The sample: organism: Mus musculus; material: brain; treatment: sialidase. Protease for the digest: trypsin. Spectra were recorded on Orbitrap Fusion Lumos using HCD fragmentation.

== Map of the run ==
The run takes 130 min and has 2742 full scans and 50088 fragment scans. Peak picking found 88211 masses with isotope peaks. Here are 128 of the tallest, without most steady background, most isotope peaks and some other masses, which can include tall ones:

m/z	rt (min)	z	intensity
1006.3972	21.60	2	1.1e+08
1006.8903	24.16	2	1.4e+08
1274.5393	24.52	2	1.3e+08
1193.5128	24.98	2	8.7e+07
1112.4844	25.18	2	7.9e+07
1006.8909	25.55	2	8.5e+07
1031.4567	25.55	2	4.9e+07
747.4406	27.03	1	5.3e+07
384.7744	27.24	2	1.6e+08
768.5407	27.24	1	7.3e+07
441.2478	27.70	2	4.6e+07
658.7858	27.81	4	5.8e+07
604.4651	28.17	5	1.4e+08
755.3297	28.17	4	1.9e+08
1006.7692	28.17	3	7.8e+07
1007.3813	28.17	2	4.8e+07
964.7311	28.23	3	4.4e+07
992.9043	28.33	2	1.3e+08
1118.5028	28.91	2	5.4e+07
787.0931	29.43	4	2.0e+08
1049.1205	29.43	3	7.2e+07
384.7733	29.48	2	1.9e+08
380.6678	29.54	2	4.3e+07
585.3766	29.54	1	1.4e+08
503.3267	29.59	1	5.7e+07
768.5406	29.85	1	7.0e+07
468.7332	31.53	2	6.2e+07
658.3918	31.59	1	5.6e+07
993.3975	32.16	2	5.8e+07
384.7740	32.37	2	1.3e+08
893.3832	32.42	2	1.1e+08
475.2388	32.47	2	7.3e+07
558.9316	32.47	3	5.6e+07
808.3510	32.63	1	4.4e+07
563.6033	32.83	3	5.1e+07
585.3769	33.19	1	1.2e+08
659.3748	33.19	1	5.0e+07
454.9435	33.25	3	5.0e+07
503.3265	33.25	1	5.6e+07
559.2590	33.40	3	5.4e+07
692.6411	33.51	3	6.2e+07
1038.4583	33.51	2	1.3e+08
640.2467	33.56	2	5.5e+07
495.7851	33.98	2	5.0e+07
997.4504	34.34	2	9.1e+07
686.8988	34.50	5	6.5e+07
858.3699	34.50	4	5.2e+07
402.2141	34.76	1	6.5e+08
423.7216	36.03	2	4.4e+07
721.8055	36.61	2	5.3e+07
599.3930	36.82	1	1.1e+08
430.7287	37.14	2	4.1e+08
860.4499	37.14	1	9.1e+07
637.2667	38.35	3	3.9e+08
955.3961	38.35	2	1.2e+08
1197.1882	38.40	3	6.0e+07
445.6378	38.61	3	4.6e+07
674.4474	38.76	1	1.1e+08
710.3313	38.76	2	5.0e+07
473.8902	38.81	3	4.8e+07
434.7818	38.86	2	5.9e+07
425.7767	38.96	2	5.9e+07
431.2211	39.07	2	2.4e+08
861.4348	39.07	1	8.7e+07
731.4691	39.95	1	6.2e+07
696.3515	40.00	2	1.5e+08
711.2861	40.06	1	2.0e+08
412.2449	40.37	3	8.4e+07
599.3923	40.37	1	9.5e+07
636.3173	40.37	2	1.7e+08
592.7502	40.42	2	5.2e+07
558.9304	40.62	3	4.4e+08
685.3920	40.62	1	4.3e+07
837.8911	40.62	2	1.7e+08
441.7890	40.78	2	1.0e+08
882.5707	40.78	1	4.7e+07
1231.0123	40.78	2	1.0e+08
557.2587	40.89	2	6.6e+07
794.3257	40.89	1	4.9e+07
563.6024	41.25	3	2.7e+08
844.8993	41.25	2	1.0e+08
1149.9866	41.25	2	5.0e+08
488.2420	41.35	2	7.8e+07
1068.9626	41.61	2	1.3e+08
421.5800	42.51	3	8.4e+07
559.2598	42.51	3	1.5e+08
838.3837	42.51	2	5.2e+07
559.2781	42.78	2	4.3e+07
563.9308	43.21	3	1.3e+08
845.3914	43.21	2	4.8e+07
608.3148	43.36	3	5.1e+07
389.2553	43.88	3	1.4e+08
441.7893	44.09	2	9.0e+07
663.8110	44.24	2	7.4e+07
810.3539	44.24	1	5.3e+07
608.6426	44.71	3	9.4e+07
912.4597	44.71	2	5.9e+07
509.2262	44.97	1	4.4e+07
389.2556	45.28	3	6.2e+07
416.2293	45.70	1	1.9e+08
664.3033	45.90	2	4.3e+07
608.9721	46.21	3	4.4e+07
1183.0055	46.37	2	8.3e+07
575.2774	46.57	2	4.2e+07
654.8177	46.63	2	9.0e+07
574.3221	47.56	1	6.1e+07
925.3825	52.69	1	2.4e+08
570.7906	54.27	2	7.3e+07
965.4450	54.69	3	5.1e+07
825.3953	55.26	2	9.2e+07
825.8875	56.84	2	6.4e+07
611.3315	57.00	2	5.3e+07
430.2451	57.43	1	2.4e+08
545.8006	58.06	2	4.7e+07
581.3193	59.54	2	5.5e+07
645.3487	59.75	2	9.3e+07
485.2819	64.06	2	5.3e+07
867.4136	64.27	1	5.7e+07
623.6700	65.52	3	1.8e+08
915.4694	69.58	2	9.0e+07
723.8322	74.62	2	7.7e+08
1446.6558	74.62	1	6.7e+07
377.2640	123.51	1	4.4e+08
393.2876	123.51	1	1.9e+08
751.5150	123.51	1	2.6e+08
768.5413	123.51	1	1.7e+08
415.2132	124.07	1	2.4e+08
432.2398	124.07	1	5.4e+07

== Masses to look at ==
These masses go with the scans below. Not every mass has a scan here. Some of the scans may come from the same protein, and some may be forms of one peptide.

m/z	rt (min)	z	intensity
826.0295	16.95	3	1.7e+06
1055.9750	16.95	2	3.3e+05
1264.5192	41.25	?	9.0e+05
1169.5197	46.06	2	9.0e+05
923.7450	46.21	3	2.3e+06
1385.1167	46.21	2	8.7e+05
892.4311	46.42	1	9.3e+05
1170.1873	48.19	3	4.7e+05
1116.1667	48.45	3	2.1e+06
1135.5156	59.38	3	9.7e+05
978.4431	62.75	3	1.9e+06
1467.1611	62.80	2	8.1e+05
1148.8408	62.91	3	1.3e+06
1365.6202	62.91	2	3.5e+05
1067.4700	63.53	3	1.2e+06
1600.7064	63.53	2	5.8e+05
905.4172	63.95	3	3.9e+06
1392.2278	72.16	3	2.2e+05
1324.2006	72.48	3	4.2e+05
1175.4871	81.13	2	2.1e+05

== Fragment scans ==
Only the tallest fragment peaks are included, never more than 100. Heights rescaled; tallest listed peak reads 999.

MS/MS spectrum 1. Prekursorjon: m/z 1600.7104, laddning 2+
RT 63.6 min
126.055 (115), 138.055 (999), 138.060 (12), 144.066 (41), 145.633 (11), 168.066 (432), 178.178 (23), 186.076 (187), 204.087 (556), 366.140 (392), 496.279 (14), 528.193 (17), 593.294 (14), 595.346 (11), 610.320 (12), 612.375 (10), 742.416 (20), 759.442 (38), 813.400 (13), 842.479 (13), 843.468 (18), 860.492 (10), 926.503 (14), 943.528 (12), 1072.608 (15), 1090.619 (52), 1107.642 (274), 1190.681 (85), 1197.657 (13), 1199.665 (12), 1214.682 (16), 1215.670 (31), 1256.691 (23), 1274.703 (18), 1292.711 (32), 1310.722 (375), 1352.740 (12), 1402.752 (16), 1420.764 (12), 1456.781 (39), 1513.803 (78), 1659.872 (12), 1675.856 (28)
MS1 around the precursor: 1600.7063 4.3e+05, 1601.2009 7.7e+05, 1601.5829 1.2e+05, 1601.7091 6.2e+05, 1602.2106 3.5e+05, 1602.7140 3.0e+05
Peptide: VLTLANFTTK plus an N-glycan near 2093 Da; its composition is open - 90%
Protein: Thy-1 membrane glycoprotein (Thy1, P01831)
Labelled peaks: 138.06 -> ox HexNAc fragment | 144.07 -> ox HexNAc fragment | 168.07 -> ox HexNAc-2H2O | 186.08 -> ox HexNAc-H2O | 204.09 -> ox HexNAc | 366.14 -> ox HexHexNAc | 496.28 -> y4 | 528.19 -> ox Hex2HexNAc | 593.29 -> y5-NH3 | 595.35 -> b6-NH3 | 610.32 -> y5 | 612.38 -> b6 | 742.42 -> b7-NH3 | 759.44 -> b7 | 842.48 -> b8-H2O | 843.47 -> b8-NH3 | 860.49 -> b8 | 943.53 -> b9-H2O | 1107.64 -> Y0 | 1310.72 -> Y1 | 1456.78 -> Y1+Fuc | 1513.80 -> Y2 | 1659.87 -> Y2+Fuc | 1675.86 -> Y3

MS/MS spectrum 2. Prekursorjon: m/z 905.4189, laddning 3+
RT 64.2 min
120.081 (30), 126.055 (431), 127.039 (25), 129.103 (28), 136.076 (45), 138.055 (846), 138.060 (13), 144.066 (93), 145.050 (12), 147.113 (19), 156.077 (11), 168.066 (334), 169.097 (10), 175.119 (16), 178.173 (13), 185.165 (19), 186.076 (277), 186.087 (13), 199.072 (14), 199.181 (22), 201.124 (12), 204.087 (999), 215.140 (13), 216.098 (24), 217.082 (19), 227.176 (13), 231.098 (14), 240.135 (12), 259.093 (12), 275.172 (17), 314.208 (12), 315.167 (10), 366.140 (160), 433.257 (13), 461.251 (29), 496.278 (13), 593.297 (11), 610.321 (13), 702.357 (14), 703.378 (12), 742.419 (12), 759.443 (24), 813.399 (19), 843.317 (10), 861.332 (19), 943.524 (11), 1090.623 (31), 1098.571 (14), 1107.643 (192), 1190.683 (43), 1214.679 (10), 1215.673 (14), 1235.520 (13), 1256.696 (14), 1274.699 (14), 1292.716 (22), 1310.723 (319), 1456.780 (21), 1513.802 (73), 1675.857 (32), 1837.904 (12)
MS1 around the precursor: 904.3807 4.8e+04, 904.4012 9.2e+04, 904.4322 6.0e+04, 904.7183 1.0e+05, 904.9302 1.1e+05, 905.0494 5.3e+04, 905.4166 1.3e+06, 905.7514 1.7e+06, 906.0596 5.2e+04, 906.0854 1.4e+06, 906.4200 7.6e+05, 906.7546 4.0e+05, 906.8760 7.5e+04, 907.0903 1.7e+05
Peptide: VLTLAN[Glycan:HexNAc4Hex4Fuc1]FTTK - 90%
Protein: Thy-1 membrane glycoprotein (Thy1, P01831)
Labelled peaks: 120.08 -> imm F | 129.10 -> y1-H2O | 138.06 -> ox HexNAc fragment | 144.07 -> ox HexNAc fragment | 147.11 -> y1 | 168.07 -> ox HexNAc-2H2O | 185.17 -> a2 | 186.08 -> ox HexNAc-H2O | 186.09 -> internal-AN | 204.09 -> ox HexNAc | 215.14 -> internal-LT | 314.21 -> b3 | 366.14 -> ox HexHexNAc | 496.28 -> y4 | 593.30 -> y5-NH3 | 610.32 -> y5 | 742.42 -> b7-NH3 | 759.44 -> b7 | 943.52 -> b9-H2O | 1107.64 -> Y0 | 1310.72 -> Y1 | 1456.78 -> Y1+Fuc | 1513.80 -> Y2 | 1675.86 -> Y3 | 1837.90 -> Y4

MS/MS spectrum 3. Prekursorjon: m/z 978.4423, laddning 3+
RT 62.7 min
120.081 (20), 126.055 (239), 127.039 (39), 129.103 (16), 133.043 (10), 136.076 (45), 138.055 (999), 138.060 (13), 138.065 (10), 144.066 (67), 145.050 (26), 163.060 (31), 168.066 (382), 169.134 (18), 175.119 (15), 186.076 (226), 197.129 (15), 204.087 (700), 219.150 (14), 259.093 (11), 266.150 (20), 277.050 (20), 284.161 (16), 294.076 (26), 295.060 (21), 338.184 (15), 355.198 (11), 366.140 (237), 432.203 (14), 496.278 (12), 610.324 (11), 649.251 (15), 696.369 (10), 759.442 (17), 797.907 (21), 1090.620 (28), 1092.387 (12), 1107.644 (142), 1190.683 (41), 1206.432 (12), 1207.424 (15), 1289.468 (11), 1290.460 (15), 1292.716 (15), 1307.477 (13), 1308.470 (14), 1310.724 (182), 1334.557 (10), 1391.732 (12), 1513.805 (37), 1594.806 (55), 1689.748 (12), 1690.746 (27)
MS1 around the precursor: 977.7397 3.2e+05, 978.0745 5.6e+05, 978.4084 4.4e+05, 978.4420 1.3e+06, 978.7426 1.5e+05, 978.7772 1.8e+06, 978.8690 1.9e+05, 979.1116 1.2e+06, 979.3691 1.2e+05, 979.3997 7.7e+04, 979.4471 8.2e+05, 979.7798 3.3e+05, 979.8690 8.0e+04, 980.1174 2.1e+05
Peptide: VLTLAN[Glycan:HexNAc5Hex5]FTTK - 90%
Protein: Thy-1 membrane glycoprotein (Thy1, P01831)
Labelled peaks: 120.08 -> imm F | 129.10 -> y1-H2O | 138.06 -> ox HexNAc fragment | 144.07 -> ox HexNAc fragment | 168.07 -> ox HexNAc-2H2O | 186.08 -> ox HexNAc-H2O | 204.09 -> ox HexNAc | 366.14 -> ox HexHexNAc | 496.28 -> y4 | 610.32 -> y5 | 759.44 -> b7 | 1107.64 -> Y0 | 1310.72 -> Y1 | 1513.81 -> Y2

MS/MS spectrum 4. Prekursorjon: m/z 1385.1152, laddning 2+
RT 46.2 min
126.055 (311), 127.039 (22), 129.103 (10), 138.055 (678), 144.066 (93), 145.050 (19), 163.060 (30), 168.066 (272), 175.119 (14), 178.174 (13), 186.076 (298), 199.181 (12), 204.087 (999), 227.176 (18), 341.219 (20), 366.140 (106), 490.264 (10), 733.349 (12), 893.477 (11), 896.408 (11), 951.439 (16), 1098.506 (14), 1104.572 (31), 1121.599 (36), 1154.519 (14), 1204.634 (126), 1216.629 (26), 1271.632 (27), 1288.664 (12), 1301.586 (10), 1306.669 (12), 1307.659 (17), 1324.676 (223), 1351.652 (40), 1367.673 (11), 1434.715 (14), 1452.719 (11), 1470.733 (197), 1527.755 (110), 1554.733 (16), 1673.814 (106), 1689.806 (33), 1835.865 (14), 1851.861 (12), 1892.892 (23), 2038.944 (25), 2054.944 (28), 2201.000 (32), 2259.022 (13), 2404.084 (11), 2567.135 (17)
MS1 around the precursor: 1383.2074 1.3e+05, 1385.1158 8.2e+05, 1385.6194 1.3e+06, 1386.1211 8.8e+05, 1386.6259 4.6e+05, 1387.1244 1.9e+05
Peptide: LLFPTN[Glycan:HexNAc5Hex3Fuc1]SSSR - 90%
Protein: Neural cell adhesion molecule L1 (L1cam, P11627)
Labelled peaks: 138.06 -> ox HexNAc fragment | 144.07 -> ox HexNAc fragment | 168.07 -> ox HexNAc-2H2O | 175.12 -> y1 | 186.08 -> ox HexNAc-H2O | 199.18 -> a2 | 204.09 -> ox HexNAc | 227.18 -> b2 | 366.14 -> ox HexHexNAc | 1121.60 -> Y0 | 1324.68 -> Y1 | 1470.73 -> Y1+Fuc | 1527.76 -> Y2 | 1673.81 -> Y2+Fuc | 1689.81 -> Y3 | 1851.86 -> Y4

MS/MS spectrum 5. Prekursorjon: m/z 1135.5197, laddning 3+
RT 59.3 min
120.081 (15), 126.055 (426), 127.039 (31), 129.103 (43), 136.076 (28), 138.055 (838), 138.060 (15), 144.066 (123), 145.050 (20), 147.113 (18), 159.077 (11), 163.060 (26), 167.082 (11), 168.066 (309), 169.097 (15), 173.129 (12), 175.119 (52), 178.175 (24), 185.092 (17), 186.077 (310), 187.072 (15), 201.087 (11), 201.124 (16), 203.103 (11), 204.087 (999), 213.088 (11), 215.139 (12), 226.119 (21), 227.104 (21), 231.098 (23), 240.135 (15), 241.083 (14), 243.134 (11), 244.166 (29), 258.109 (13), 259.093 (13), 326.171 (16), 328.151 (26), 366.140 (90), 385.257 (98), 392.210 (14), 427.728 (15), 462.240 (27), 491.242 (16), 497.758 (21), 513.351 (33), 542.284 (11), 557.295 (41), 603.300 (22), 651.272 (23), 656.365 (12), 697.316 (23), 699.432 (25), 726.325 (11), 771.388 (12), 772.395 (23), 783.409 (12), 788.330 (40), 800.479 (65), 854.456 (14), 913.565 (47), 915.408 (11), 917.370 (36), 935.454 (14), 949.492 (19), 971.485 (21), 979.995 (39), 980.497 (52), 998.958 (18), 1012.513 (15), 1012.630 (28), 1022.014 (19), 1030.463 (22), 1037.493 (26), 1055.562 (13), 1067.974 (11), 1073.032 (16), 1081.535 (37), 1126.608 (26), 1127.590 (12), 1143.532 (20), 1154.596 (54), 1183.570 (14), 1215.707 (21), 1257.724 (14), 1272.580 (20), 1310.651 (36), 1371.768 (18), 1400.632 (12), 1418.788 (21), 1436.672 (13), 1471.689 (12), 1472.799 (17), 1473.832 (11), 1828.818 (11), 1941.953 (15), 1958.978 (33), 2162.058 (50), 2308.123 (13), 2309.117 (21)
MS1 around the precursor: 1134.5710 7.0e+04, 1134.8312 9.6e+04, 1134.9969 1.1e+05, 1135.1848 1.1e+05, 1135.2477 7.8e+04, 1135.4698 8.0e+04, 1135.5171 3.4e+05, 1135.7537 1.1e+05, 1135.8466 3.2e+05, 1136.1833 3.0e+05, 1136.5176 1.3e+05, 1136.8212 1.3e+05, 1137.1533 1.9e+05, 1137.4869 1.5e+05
Peptide: GEGNETNNMVITWKPLR plus an N-glycan near 1445 Da; its composition is open, taking the precursor as the M+1 isotope peak - 90%
Protein: Neural cell adhesion molecule L1 (L1cam, P11627)
Labelled peaks: 138.06 -> ox HexNAc fragment | 144.07 -> ox HexNAc fragment | 159.08 -> a2 | 168.07 -> ox HexNAc-2H2O | 175.12 -> y1 | 186.08 -> ox HexNAc-H2O | 187.07 -> b2 | 203.10 -> internal-ET-CO | 204.09 -> ox HexNAc | 213.09 -> internal-ET-H2O | 215.14 -> internal-IT | 231.10 -> internal-ET | 366.14 -> ox HexHexNAc | 385.26 -> y3 | 513.35 -> y4 | 699.43 -> y5 | 800.48 -> y6 | 913.57 -> y7 | 980.00 -> Y0^2 | 980.50 -> Y0^2 13C | 1012.63 -> y8 | 1081.54 -> Y1^2 | 1257.72 -> y10 | 1371.77 -> y11 | 1472.80 -> y12 | 1958.98 -> Y0 | 2162.06 -> Y1 | 2308.12 -> Y1+Fuc | 2309.12 -> Y1+Fuc 13C

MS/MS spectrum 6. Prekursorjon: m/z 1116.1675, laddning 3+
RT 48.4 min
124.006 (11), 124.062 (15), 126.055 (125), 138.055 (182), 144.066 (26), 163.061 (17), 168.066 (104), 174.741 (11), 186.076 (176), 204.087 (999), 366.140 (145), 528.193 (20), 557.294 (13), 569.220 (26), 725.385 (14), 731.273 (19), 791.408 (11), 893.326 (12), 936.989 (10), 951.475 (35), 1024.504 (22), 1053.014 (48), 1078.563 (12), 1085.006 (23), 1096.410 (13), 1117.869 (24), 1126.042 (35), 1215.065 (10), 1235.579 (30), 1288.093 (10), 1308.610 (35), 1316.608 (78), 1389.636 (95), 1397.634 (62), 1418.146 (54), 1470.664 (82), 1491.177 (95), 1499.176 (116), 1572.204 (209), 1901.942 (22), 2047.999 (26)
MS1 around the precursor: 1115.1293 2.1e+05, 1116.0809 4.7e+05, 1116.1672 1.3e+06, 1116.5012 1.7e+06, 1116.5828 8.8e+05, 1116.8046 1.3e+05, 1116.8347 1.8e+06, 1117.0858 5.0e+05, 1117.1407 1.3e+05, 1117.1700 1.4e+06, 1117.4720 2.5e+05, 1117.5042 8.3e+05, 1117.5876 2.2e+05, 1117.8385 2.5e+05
Peptide: no peptide assigned

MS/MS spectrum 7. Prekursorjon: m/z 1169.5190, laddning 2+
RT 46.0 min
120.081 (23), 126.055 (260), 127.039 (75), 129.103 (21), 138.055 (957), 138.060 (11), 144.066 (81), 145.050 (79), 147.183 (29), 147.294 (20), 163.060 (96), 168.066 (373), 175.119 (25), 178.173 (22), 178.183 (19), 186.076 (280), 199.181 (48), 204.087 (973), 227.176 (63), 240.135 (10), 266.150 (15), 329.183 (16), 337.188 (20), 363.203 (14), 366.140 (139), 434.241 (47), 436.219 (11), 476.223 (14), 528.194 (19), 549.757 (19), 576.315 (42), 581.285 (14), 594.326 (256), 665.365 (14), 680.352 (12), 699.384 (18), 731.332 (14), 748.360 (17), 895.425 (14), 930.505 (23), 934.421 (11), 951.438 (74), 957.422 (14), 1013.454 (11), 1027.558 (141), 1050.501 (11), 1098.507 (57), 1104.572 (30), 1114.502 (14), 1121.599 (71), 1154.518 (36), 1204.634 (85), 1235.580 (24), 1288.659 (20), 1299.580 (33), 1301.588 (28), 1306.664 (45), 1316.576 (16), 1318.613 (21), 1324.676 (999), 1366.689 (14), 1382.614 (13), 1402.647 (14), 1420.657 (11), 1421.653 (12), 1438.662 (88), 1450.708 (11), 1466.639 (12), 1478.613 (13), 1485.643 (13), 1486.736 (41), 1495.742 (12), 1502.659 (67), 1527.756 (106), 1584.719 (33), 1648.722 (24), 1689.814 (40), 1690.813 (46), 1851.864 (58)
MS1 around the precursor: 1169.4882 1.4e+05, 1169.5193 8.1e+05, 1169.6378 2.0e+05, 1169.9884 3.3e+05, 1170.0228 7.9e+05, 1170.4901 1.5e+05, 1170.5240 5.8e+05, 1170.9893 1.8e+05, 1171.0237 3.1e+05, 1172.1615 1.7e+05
Peptide: LLFPTN[Glycan:HexNAc2Hex5]SSSR - 90%
Protein: Neural cell adhesion molecule L1 (L1cam, P11627)
Labelled peaks: 120.08 -> imm F | 138.06 -> ox HexNAc fragment | 144.07 -> ox HexNAc fragment | 168.07 -> ox HexNAc-2H2O | 175.12 -> y1 | 186.08 -> ox HexNAc-H2O | 199.18 -> a2 | 204.09 -> ox HexNAc | 227.18 -> b2 | 366.14 -> ox HexHexNAc | 436.22 -> y4 | 528.19 -> ox Hex2HexNAc | 731.33 -> y7-NH3 | 748.36 -> y7 | 895.43 -> y8 | 1121.60 -> Y0 | 1324.68 -> Y1 | 1527.76 -> Y2 | 1689.81 -> Y3 | 1690.81 -> Y3 13C | 1851.86 -> Y4

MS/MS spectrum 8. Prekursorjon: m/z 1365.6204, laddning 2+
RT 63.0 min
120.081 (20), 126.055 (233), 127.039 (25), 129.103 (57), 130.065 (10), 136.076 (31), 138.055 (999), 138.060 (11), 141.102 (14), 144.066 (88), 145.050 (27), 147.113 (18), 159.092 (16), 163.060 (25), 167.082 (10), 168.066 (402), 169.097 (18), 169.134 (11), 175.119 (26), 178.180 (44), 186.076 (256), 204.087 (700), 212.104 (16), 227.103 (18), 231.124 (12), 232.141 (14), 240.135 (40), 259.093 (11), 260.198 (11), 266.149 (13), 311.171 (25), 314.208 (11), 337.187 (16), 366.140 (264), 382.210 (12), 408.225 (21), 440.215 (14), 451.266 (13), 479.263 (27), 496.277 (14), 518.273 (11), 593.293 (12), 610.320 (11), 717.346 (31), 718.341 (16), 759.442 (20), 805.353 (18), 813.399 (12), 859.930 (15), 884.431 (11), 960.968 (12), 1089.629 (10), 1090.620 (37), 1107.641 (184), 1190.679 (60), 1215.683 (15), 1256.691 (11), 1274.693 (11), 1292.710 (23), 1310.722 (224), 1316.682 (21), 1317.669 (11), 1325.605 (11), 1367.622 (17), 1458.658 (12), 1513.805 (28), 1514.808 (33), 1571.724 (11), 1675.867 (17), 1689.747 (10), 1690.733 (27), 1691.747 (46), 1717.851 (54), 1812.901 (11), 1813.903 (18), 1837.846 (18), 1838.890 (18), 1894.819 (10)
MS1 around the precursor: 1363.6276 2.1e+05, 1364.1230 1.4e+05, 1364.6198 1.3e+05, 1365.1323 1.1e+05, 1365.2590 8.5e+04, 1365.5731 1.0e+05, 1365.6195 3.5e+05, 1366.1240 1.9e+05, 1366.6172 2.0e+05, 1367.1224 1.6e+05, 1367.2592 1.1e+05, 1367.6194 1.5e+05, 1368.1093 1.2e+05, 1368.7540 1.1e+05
Peptide: VLTLAN[Glycan:HexNAc4Hex5]FTTK - 90%
Protein: Thy-1 membrane glycoprotein (Thy1, P01831)
Labelled peaks: 120.08 -> imm F | 129.10 -> y1-H2O | 138.06 -> ox HexNAc fragment | 144.07 -> ox HexNAc fragment | 147.11 -> y1 | 168.07 -> ox HexNAc-2H2O | 186.08 -> ox HexNAc-H2O | 204.09 -> ox HexNAc | 314.21 -> b3 | 366.14 -> ox HexHexNAc | 496.28 -> y4 | 593.29 -> y5-NH3 | 610.32 -> y5 | 759.44 -> b7 | 1107.64 -> Y0 | 1310.72 -> Y1 | 1513.81 -> Y2 | 1514.81 -> Y2 13C | 1675.87 -> Y3

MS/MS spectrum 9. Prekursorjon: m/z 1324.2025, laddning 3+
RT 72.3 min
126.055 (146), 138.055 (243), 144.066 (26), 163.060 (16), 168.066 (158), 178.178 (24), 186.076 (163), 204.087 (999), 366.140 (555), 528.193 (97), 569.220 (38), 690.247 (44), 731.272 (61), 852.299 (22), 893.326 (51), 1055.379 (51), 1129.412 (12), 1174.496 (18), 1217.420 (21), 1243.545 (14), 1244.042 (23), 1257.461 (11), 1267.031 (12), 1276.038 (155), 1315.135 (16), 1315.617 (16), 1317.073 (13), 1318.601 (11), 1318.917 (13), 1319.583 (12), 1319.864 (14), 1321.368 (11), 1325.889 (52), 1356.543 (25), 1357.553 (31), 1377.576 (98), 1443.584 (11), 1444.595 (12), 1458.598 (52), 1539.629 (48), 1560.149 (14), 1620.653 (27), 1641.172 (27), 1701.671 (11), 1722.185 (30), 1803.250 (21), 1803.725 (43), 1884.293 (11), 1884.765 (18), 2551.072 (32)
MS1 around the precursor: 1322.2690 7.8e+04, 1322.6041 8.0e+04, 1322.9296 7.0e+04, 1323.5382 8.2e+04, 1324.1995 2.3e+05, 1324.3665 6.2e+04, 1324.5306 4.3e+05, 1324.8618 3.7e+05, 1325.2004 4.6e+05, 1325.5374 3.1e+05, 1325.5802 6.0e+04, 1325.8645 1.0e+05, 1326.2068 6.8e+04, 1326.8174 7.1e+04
Peptide: unknown

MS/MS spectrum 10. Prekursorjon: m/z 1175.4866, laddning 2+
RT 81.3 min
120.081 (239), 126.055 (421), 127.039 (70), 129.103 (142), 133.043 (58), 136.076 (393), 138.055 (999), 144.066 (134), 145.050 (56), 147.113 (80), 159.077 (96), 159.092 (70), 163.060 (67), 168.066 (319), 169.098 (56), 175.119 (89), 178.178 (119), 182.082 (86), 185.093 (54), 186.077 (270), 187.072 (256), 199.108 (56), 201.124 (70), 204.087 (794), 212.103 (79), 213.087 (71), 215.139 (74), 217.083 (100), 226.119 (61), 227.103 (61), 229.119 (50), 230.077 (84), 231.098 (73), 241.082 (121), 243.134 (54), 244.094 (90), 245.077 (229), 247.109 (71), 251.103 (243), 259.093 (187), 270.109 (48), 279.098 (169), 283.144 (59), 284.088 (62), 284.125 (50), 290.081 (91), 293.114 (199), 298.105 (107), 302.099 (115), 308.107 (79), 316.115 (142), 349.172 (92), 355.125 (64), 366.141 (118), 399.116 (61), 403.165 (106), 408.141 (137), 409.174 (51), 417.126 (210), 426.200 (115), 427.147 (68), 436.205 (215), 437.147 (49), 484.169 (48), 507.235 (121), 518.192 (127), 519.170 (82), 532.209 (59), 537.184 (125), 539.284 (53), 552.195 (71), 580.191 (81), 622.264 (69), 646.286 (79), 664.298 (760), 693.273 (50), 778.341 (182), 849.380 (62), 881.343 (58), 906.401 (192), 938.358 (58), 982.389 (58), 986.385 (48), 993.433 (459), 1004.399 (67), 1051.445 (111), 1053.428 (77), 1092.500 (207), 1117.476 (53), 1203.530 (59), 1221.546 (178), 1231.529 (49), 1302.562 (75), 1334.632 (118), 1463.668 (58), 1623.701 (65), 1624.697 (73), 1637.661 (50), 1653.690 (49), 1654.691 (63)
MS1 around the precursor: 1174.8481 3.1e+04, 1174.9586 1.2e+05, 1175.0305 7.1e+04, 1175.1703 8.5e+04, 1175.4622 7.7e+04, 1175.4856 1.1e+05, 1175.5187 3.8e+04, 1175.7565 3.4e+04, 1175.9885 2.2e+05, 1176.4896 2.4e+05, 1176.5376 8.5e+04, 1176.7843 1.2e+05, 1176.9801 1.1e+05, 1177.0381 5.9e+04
Peptide: DEGDYFC[Carbamidomethyl]ELQ[Deamidated]VSGANPMSSN[Deamidated]K - 99%
Protein: Thy-1 membrane glycoprotein (Thy1, P01831)
Labelled peaks: 120.08 -> imm F | 129.10 -> y1-H2O | 133.04 -> imm C(cam) | 136.08 -> imm Y | 147.11 -> y1 | 217.08 -> a2 | 245.08 -> b2 | 284.09 -> b3-H2O | 302.10 -> b3 | 349.17 -> y3 | 399.12 -> b4-H2O | 403.17 -> internal-C[Carbamidomethyl]EL | 417.13 -> b4 | 436.21 -> y4 | 437.15 -> internal-FC[Carbamidomethyl]E | 518.19 -> internal-PMSSN[Deamidated] | 532.21 -> internal-C[Carbamidomethyl]ELQ[Deamidated] | 552.20 -> a5 | 580.19 -> b5 | 646.29 -> y6-H2O | 664.30 -> y6 | 778.34 -> y7 | 849.38 -> y8 | 906.40 -> y9 | 993.43 -> y10 | 1092.50 -> y11 | 1203.53 -> y12-H2O | 1221.55 -> y12 | 1334.63 -> y13 | 1463.67 -> y14 | 1623.70 -> y15 | 1624.70 -> y15 13C

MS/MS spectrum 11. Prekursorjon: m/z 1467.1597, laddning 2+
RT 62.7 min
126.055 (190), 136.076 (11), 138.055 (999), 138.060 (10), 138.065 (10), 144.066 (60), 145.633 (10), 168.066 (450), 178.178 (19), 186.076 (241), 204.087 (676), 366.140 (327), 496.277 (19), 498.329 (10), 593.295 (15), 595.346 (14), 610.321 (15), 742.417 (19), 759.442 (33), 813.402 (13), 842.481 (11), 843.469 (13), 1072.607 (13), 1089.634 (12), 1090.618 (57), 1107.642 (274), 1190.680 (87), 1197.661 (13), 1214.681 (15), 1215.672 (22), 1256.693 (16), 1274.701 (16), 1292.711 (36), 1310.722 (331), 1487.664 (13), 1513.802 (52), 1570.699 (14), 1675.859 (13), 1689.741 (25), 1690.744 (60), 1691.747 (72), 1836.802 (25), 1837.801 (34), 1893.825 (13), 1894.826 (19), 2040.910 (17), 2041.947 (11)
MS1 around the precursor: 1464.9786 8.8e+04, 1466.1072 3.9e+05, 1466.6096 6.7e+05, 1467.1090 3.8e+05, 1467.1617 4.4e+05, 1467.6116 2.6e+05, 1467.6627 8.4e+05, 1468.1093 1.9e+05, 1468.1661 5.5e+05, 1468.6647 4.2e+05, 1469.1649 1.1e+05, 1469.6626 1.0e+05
Peptide: VLTLAN[Glycan:HexNAc5Hex5]FTTK - 90%
Protein: Thy-1 membrane glycoprotein (Thy1, P01831)
Labelled peaks: 138.06 -> ox HexNAc fragment | 144.07 -> ox HexNAc fragment | 168.07 -> ox HexNAc-2H2O | 186.08 -> ox HexNAc-H2O | 204.09 -> ox HexNAc | 366.14 -> ox HexHexNAc | 496.28 -> y4 | 498.33 -> b5 | 593.30 -> y5-NH3 | 595.35 -> b6-NH3 | 610.32 -> y5 | 742.42 -> b7-NH3 | 759.44 -> b7 | 842.48 -> b8-H2O | 843.47 -> b8-NH3 | 1107.64 -> Y0 | 1310.72 -> Y1 | 1513.80 -> Y2 | 1675.86 -> Y3

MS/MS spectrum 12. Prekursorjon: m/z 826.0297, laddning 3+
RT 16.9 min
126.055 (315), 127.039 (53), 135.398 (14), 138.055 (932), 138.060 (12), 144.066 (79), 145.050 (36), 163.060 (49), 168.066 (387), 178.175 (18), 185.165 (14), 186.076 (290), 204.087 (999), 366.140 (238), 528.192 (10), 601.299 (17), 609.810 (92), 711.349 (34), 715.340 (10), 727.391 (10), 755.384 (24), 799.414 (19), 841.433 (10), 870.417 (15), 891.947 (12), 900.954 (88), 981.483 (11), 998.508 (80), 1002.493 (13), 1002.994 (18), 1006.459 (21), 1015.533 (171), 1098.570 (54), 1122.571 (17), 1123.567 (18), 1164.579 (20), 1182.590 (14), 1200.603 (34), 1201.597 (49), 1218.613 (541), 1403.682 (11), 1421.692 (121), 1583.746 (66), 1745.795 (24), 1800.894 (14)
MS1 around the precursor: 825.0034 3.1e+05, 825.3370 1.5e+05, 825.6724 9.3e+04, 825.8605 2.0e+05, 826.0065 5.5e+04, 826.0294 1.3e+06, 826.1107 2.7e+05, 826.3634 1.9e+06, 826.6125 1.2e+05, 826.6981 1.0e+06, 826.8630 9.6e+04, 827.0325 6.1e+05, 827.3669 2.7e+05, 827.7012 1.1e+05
Peptide: no confident match

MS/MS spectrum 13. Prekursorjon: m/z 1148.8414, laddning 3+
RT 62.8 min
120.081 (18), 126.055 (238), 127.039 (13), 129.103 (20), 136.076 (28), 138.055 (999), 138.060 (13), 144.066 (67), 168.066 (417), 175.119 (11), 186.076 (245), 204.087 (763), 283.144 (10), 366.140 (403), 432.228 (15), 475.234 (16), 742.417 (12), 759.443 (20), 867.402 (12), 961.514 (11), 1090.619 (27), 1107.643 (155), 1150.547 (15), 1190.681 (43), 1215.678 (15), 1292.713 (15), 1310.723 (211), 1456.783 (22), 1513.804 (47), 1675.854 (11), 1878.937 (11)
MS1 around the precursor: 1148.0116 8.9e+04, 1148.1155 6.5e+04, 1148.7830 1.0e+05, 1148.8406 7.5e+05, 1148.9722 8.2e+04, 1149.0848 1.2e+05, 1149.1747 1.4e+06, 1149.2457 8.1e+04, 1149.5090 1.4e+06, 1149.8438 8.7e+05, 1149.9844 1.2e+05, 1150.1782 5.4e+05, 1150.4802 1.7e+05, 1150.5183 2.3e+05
Peptide: unidentified

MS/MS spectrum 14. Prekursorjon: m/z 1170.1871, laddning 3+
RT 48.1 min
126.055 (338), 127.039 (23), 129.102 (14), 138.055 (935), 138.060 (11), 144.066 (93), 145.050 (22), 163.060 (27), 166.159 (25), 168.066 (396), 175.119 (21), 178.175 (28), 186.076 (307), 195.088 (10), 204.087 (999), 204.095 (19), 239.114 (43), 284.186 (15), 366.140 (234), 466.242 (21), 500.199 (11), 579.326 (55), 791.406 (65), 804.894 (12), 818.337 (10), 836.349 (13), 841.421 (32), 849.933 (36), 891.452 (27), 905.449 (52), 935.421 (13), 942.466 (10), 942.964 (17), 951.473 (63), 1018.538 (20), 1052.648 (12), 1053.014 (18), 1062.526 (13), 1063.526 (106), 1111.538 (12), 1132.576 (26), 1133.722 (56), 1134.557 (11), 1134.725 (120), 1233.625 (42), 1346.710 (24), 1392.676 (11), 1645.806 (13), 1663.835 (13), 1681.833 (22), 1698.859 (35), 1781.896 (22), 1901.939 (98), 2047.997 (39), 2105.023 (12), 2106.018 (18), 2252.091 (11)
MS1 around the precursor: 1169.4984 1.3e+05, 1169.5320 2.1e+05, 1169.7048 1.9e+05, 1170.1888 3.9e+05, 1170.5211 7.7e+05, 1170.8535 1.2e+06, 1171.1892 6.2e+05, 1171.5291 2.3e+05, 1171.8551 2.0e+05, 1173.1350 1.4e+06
Peptide: THNLTNLNPDLQYR, glycosylated (about 1810 Da of glycan, composition uncertain) - 90%
Protein: Neural cell adhesion molecule L1 (L1cam, P11627)
Labelled peaks: 138.06 -> ox HexNAc fragment | 144.07 -> ox HexNAc fragment | 168.07 -> ox HexNAc-2H2O | 175.12 -> y1 | 186.08 -> ox HexNAc-H2O | 204.09 -> ox HexNAc | 239.11 -> b2 | 366.14 -> ox HexHexNAc | 466.24 -> b4 | 579.33 -> y4 | 791.41 -> y6 | 849.93 -> Y0^2 | 905.45 -> y7 | 951.47 -> Y1^2 | 1018.54 -> y8 | 1053.01 -> Y2^2 | 1132.58 -> y9 | 1233.63 -> b11 | 1346.71 -> y11 | 1698.86 -> Y0 | 1901.94 -> Y1 | 2048.00 -> Y1+Fuc | 2105.02 -> Y2 | 2106.02 -> Y2 13C

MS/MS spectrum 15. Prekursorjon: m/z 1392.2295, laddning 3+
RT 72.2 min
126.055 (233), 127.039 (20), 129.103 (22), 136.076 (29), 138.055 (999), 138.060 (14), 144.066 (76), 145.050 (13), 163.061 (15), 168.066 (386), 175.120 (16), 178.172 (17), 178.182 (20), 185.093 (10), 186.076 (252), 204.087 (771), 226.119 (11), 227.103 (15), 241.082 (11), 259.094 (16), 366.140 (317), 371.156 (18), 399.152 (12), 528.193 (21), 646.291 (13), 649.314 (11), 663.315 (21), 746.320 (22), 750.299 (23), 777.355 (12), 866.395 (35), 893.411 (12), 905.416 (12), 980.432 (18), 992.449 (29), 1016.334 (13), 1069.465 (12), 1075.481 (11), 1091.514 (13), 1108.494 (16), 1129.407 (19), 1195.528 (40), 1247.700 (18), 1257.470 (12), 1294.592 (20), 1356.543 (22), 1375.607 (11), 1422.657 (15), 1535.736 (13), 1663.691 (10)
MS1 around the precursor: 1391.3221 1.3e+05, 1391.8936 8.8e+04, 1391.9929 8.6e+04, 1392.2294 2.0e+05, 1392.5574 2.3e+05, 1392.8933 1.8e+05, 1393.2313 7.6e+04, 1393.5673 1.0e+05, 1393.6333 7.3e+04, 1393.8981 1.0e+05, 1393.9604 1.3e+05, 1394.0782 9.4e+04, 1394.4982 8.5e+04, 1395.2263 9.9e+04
Peptide: no confident match

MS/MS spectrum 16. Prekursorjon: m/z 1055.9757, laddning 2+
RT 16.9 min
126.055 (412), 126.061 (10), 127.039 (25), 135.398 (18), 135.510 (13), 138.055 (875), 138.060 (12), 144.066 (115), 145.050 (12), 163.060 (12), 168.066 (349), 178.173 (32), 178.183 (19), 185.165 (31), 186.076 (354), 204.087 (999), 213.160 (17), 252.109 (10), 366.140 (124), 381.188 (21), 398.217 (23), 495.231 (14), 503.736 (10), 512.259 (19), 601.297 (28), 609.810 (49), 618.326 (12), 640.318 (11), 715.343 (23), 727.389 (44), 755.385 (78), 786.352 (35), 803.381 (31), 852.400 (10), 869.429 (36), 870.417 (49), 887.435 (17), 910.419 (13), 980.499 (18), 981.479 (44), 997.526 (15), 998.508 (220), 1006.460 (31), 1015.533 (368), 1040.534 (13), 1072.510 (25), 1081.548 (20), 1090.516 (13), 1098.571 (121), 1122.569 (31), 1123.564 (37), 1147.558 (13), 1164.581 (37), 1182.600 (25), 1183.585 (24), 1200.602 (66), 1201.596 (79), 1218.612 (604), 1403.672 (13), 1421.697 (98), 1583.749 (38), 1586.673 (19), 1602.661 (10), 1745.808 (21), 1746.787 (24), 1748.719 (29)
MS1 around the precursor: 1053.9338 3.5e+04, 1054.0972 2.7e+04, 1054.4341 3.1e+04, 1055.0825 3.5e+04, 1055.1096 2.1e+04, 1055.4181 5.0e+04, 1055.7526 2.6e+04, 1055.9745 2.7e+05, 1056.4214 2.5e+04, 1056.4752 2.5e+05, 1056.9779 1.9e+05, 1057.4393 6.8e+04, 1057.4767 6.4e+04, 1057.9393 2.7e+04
Peptide: VIYQNHNK carrying about 1095 Da of N-glycan of unsettled composition - 90%
Protein: Neural cell adhesion molecule L1 (L1cam, P11627)
Labelled peaks: 138.06 -> ox HexNAc fragment | 144.07 -> ox HexNAc fragment | 168.07 -> ox HexNAc-2H2O | 185.17 -> a2 | 186.08 -> ox HexNAc-H2O | 204.09 -> ox HexNAc | 213.16 -> b2 | 252.11 -> internal-NH | 366.14 -> ox HexHexNAc | 381.19 -> y3-NH3 | 398.22 -> y3 | 495.23 -> y4-NH3 | 512.26 -> y4 | 601.30 -> b5-NH3 | 609.81 -> Y1^2 | 618.33 -> b5 | 640.32 -> y5 | 727.39 -> a6 | 755.39 -> b6 | 786.35 -> y6-NH3 | 803.38 -> y6 | 852.40 -> b7-NH3 | 869.43 -> b7 | 1015.53 -> Y0 | 1218.61 -> Y1 | 1421.70 -> Y2 | 1583.75 -> Y3 | 1745.81 -> Y4

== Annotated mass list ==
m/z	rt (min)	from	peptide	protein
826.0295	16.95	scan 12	unknown	-
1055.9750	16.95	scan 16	VIYQNHNK, glycosylated (about 1095 Da of glycan, composition uncertain)	L1cam
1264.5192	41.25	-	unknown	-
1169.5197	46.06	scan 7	LLFPTN[Glycan:HexNAc2Hex5]SSSR	L1cam
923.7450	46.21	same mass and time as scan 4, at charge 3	LLFPTN[Glycan:HexNAc5Hex3Fuc1]SSSR	L1cam
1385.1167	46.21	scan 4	LLFPTN[Glycan:HexNAc5Hex3Fuc1]SSSR	L1cam
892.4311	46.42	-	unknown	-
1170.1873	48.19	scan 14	THNLTNLNPDLQYR plus an N-glycan near 1810 Da; its composition is open	L1cam
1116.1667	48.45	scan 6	unknown	-
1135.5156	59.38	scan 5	GEGNETNNMVITWKPLR plus an N-glycan near 1445 Da; its composition is open, taking the precursor as the M+1 isotope peak	L1cam
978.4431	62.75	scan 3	VLTLAN[Glycan:HexNAc5Hex5]FTTK	Thy1
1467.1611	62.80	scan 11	VLTLAN[Glycan:HexNAc5Hex5]FTTK	Thy1
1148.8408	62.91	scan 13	unknown	-
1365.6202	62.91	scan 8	VLTLAN[Glycan:HexNAc4Hex5]FTTK	Thy1
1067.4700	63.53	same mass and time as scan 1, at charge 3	VLTLANFTTK plus an N-glycan near 2093 Da; its composition is open	Thy1
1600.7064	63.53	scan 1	VLTLANFTTK carrying about 2093 Da of N-glycan of unsettled composition	Thy1
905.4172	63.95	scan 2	VLTLAN[Glycan:HexNAc4Hex4Fuc1]FTTK	Thy1
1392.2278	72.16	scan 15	unknown	-
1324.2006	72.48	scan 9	unknown	-
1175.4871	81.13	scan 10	DEGDYFC[Carbamidomethyl]ELQ[Deamidated]VSGANPMSSN[Deamidated]K	Thy1

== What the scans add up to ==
- Scans 1, 2, 3, 8, 10 and 11: 2 peptides of Thy-1 membrane glycoprotein (Thy1, P01831). These scans cover residues 89-119 of its 162 residues.
- Scans 4, 5, 7, 14 and 16: 4 peptides of Neural cell adhesion molecule L1 (L1cam, P11627). These scans cover residues 241-250, 287-294, 722-738 and 976-989 of its 1260 residues.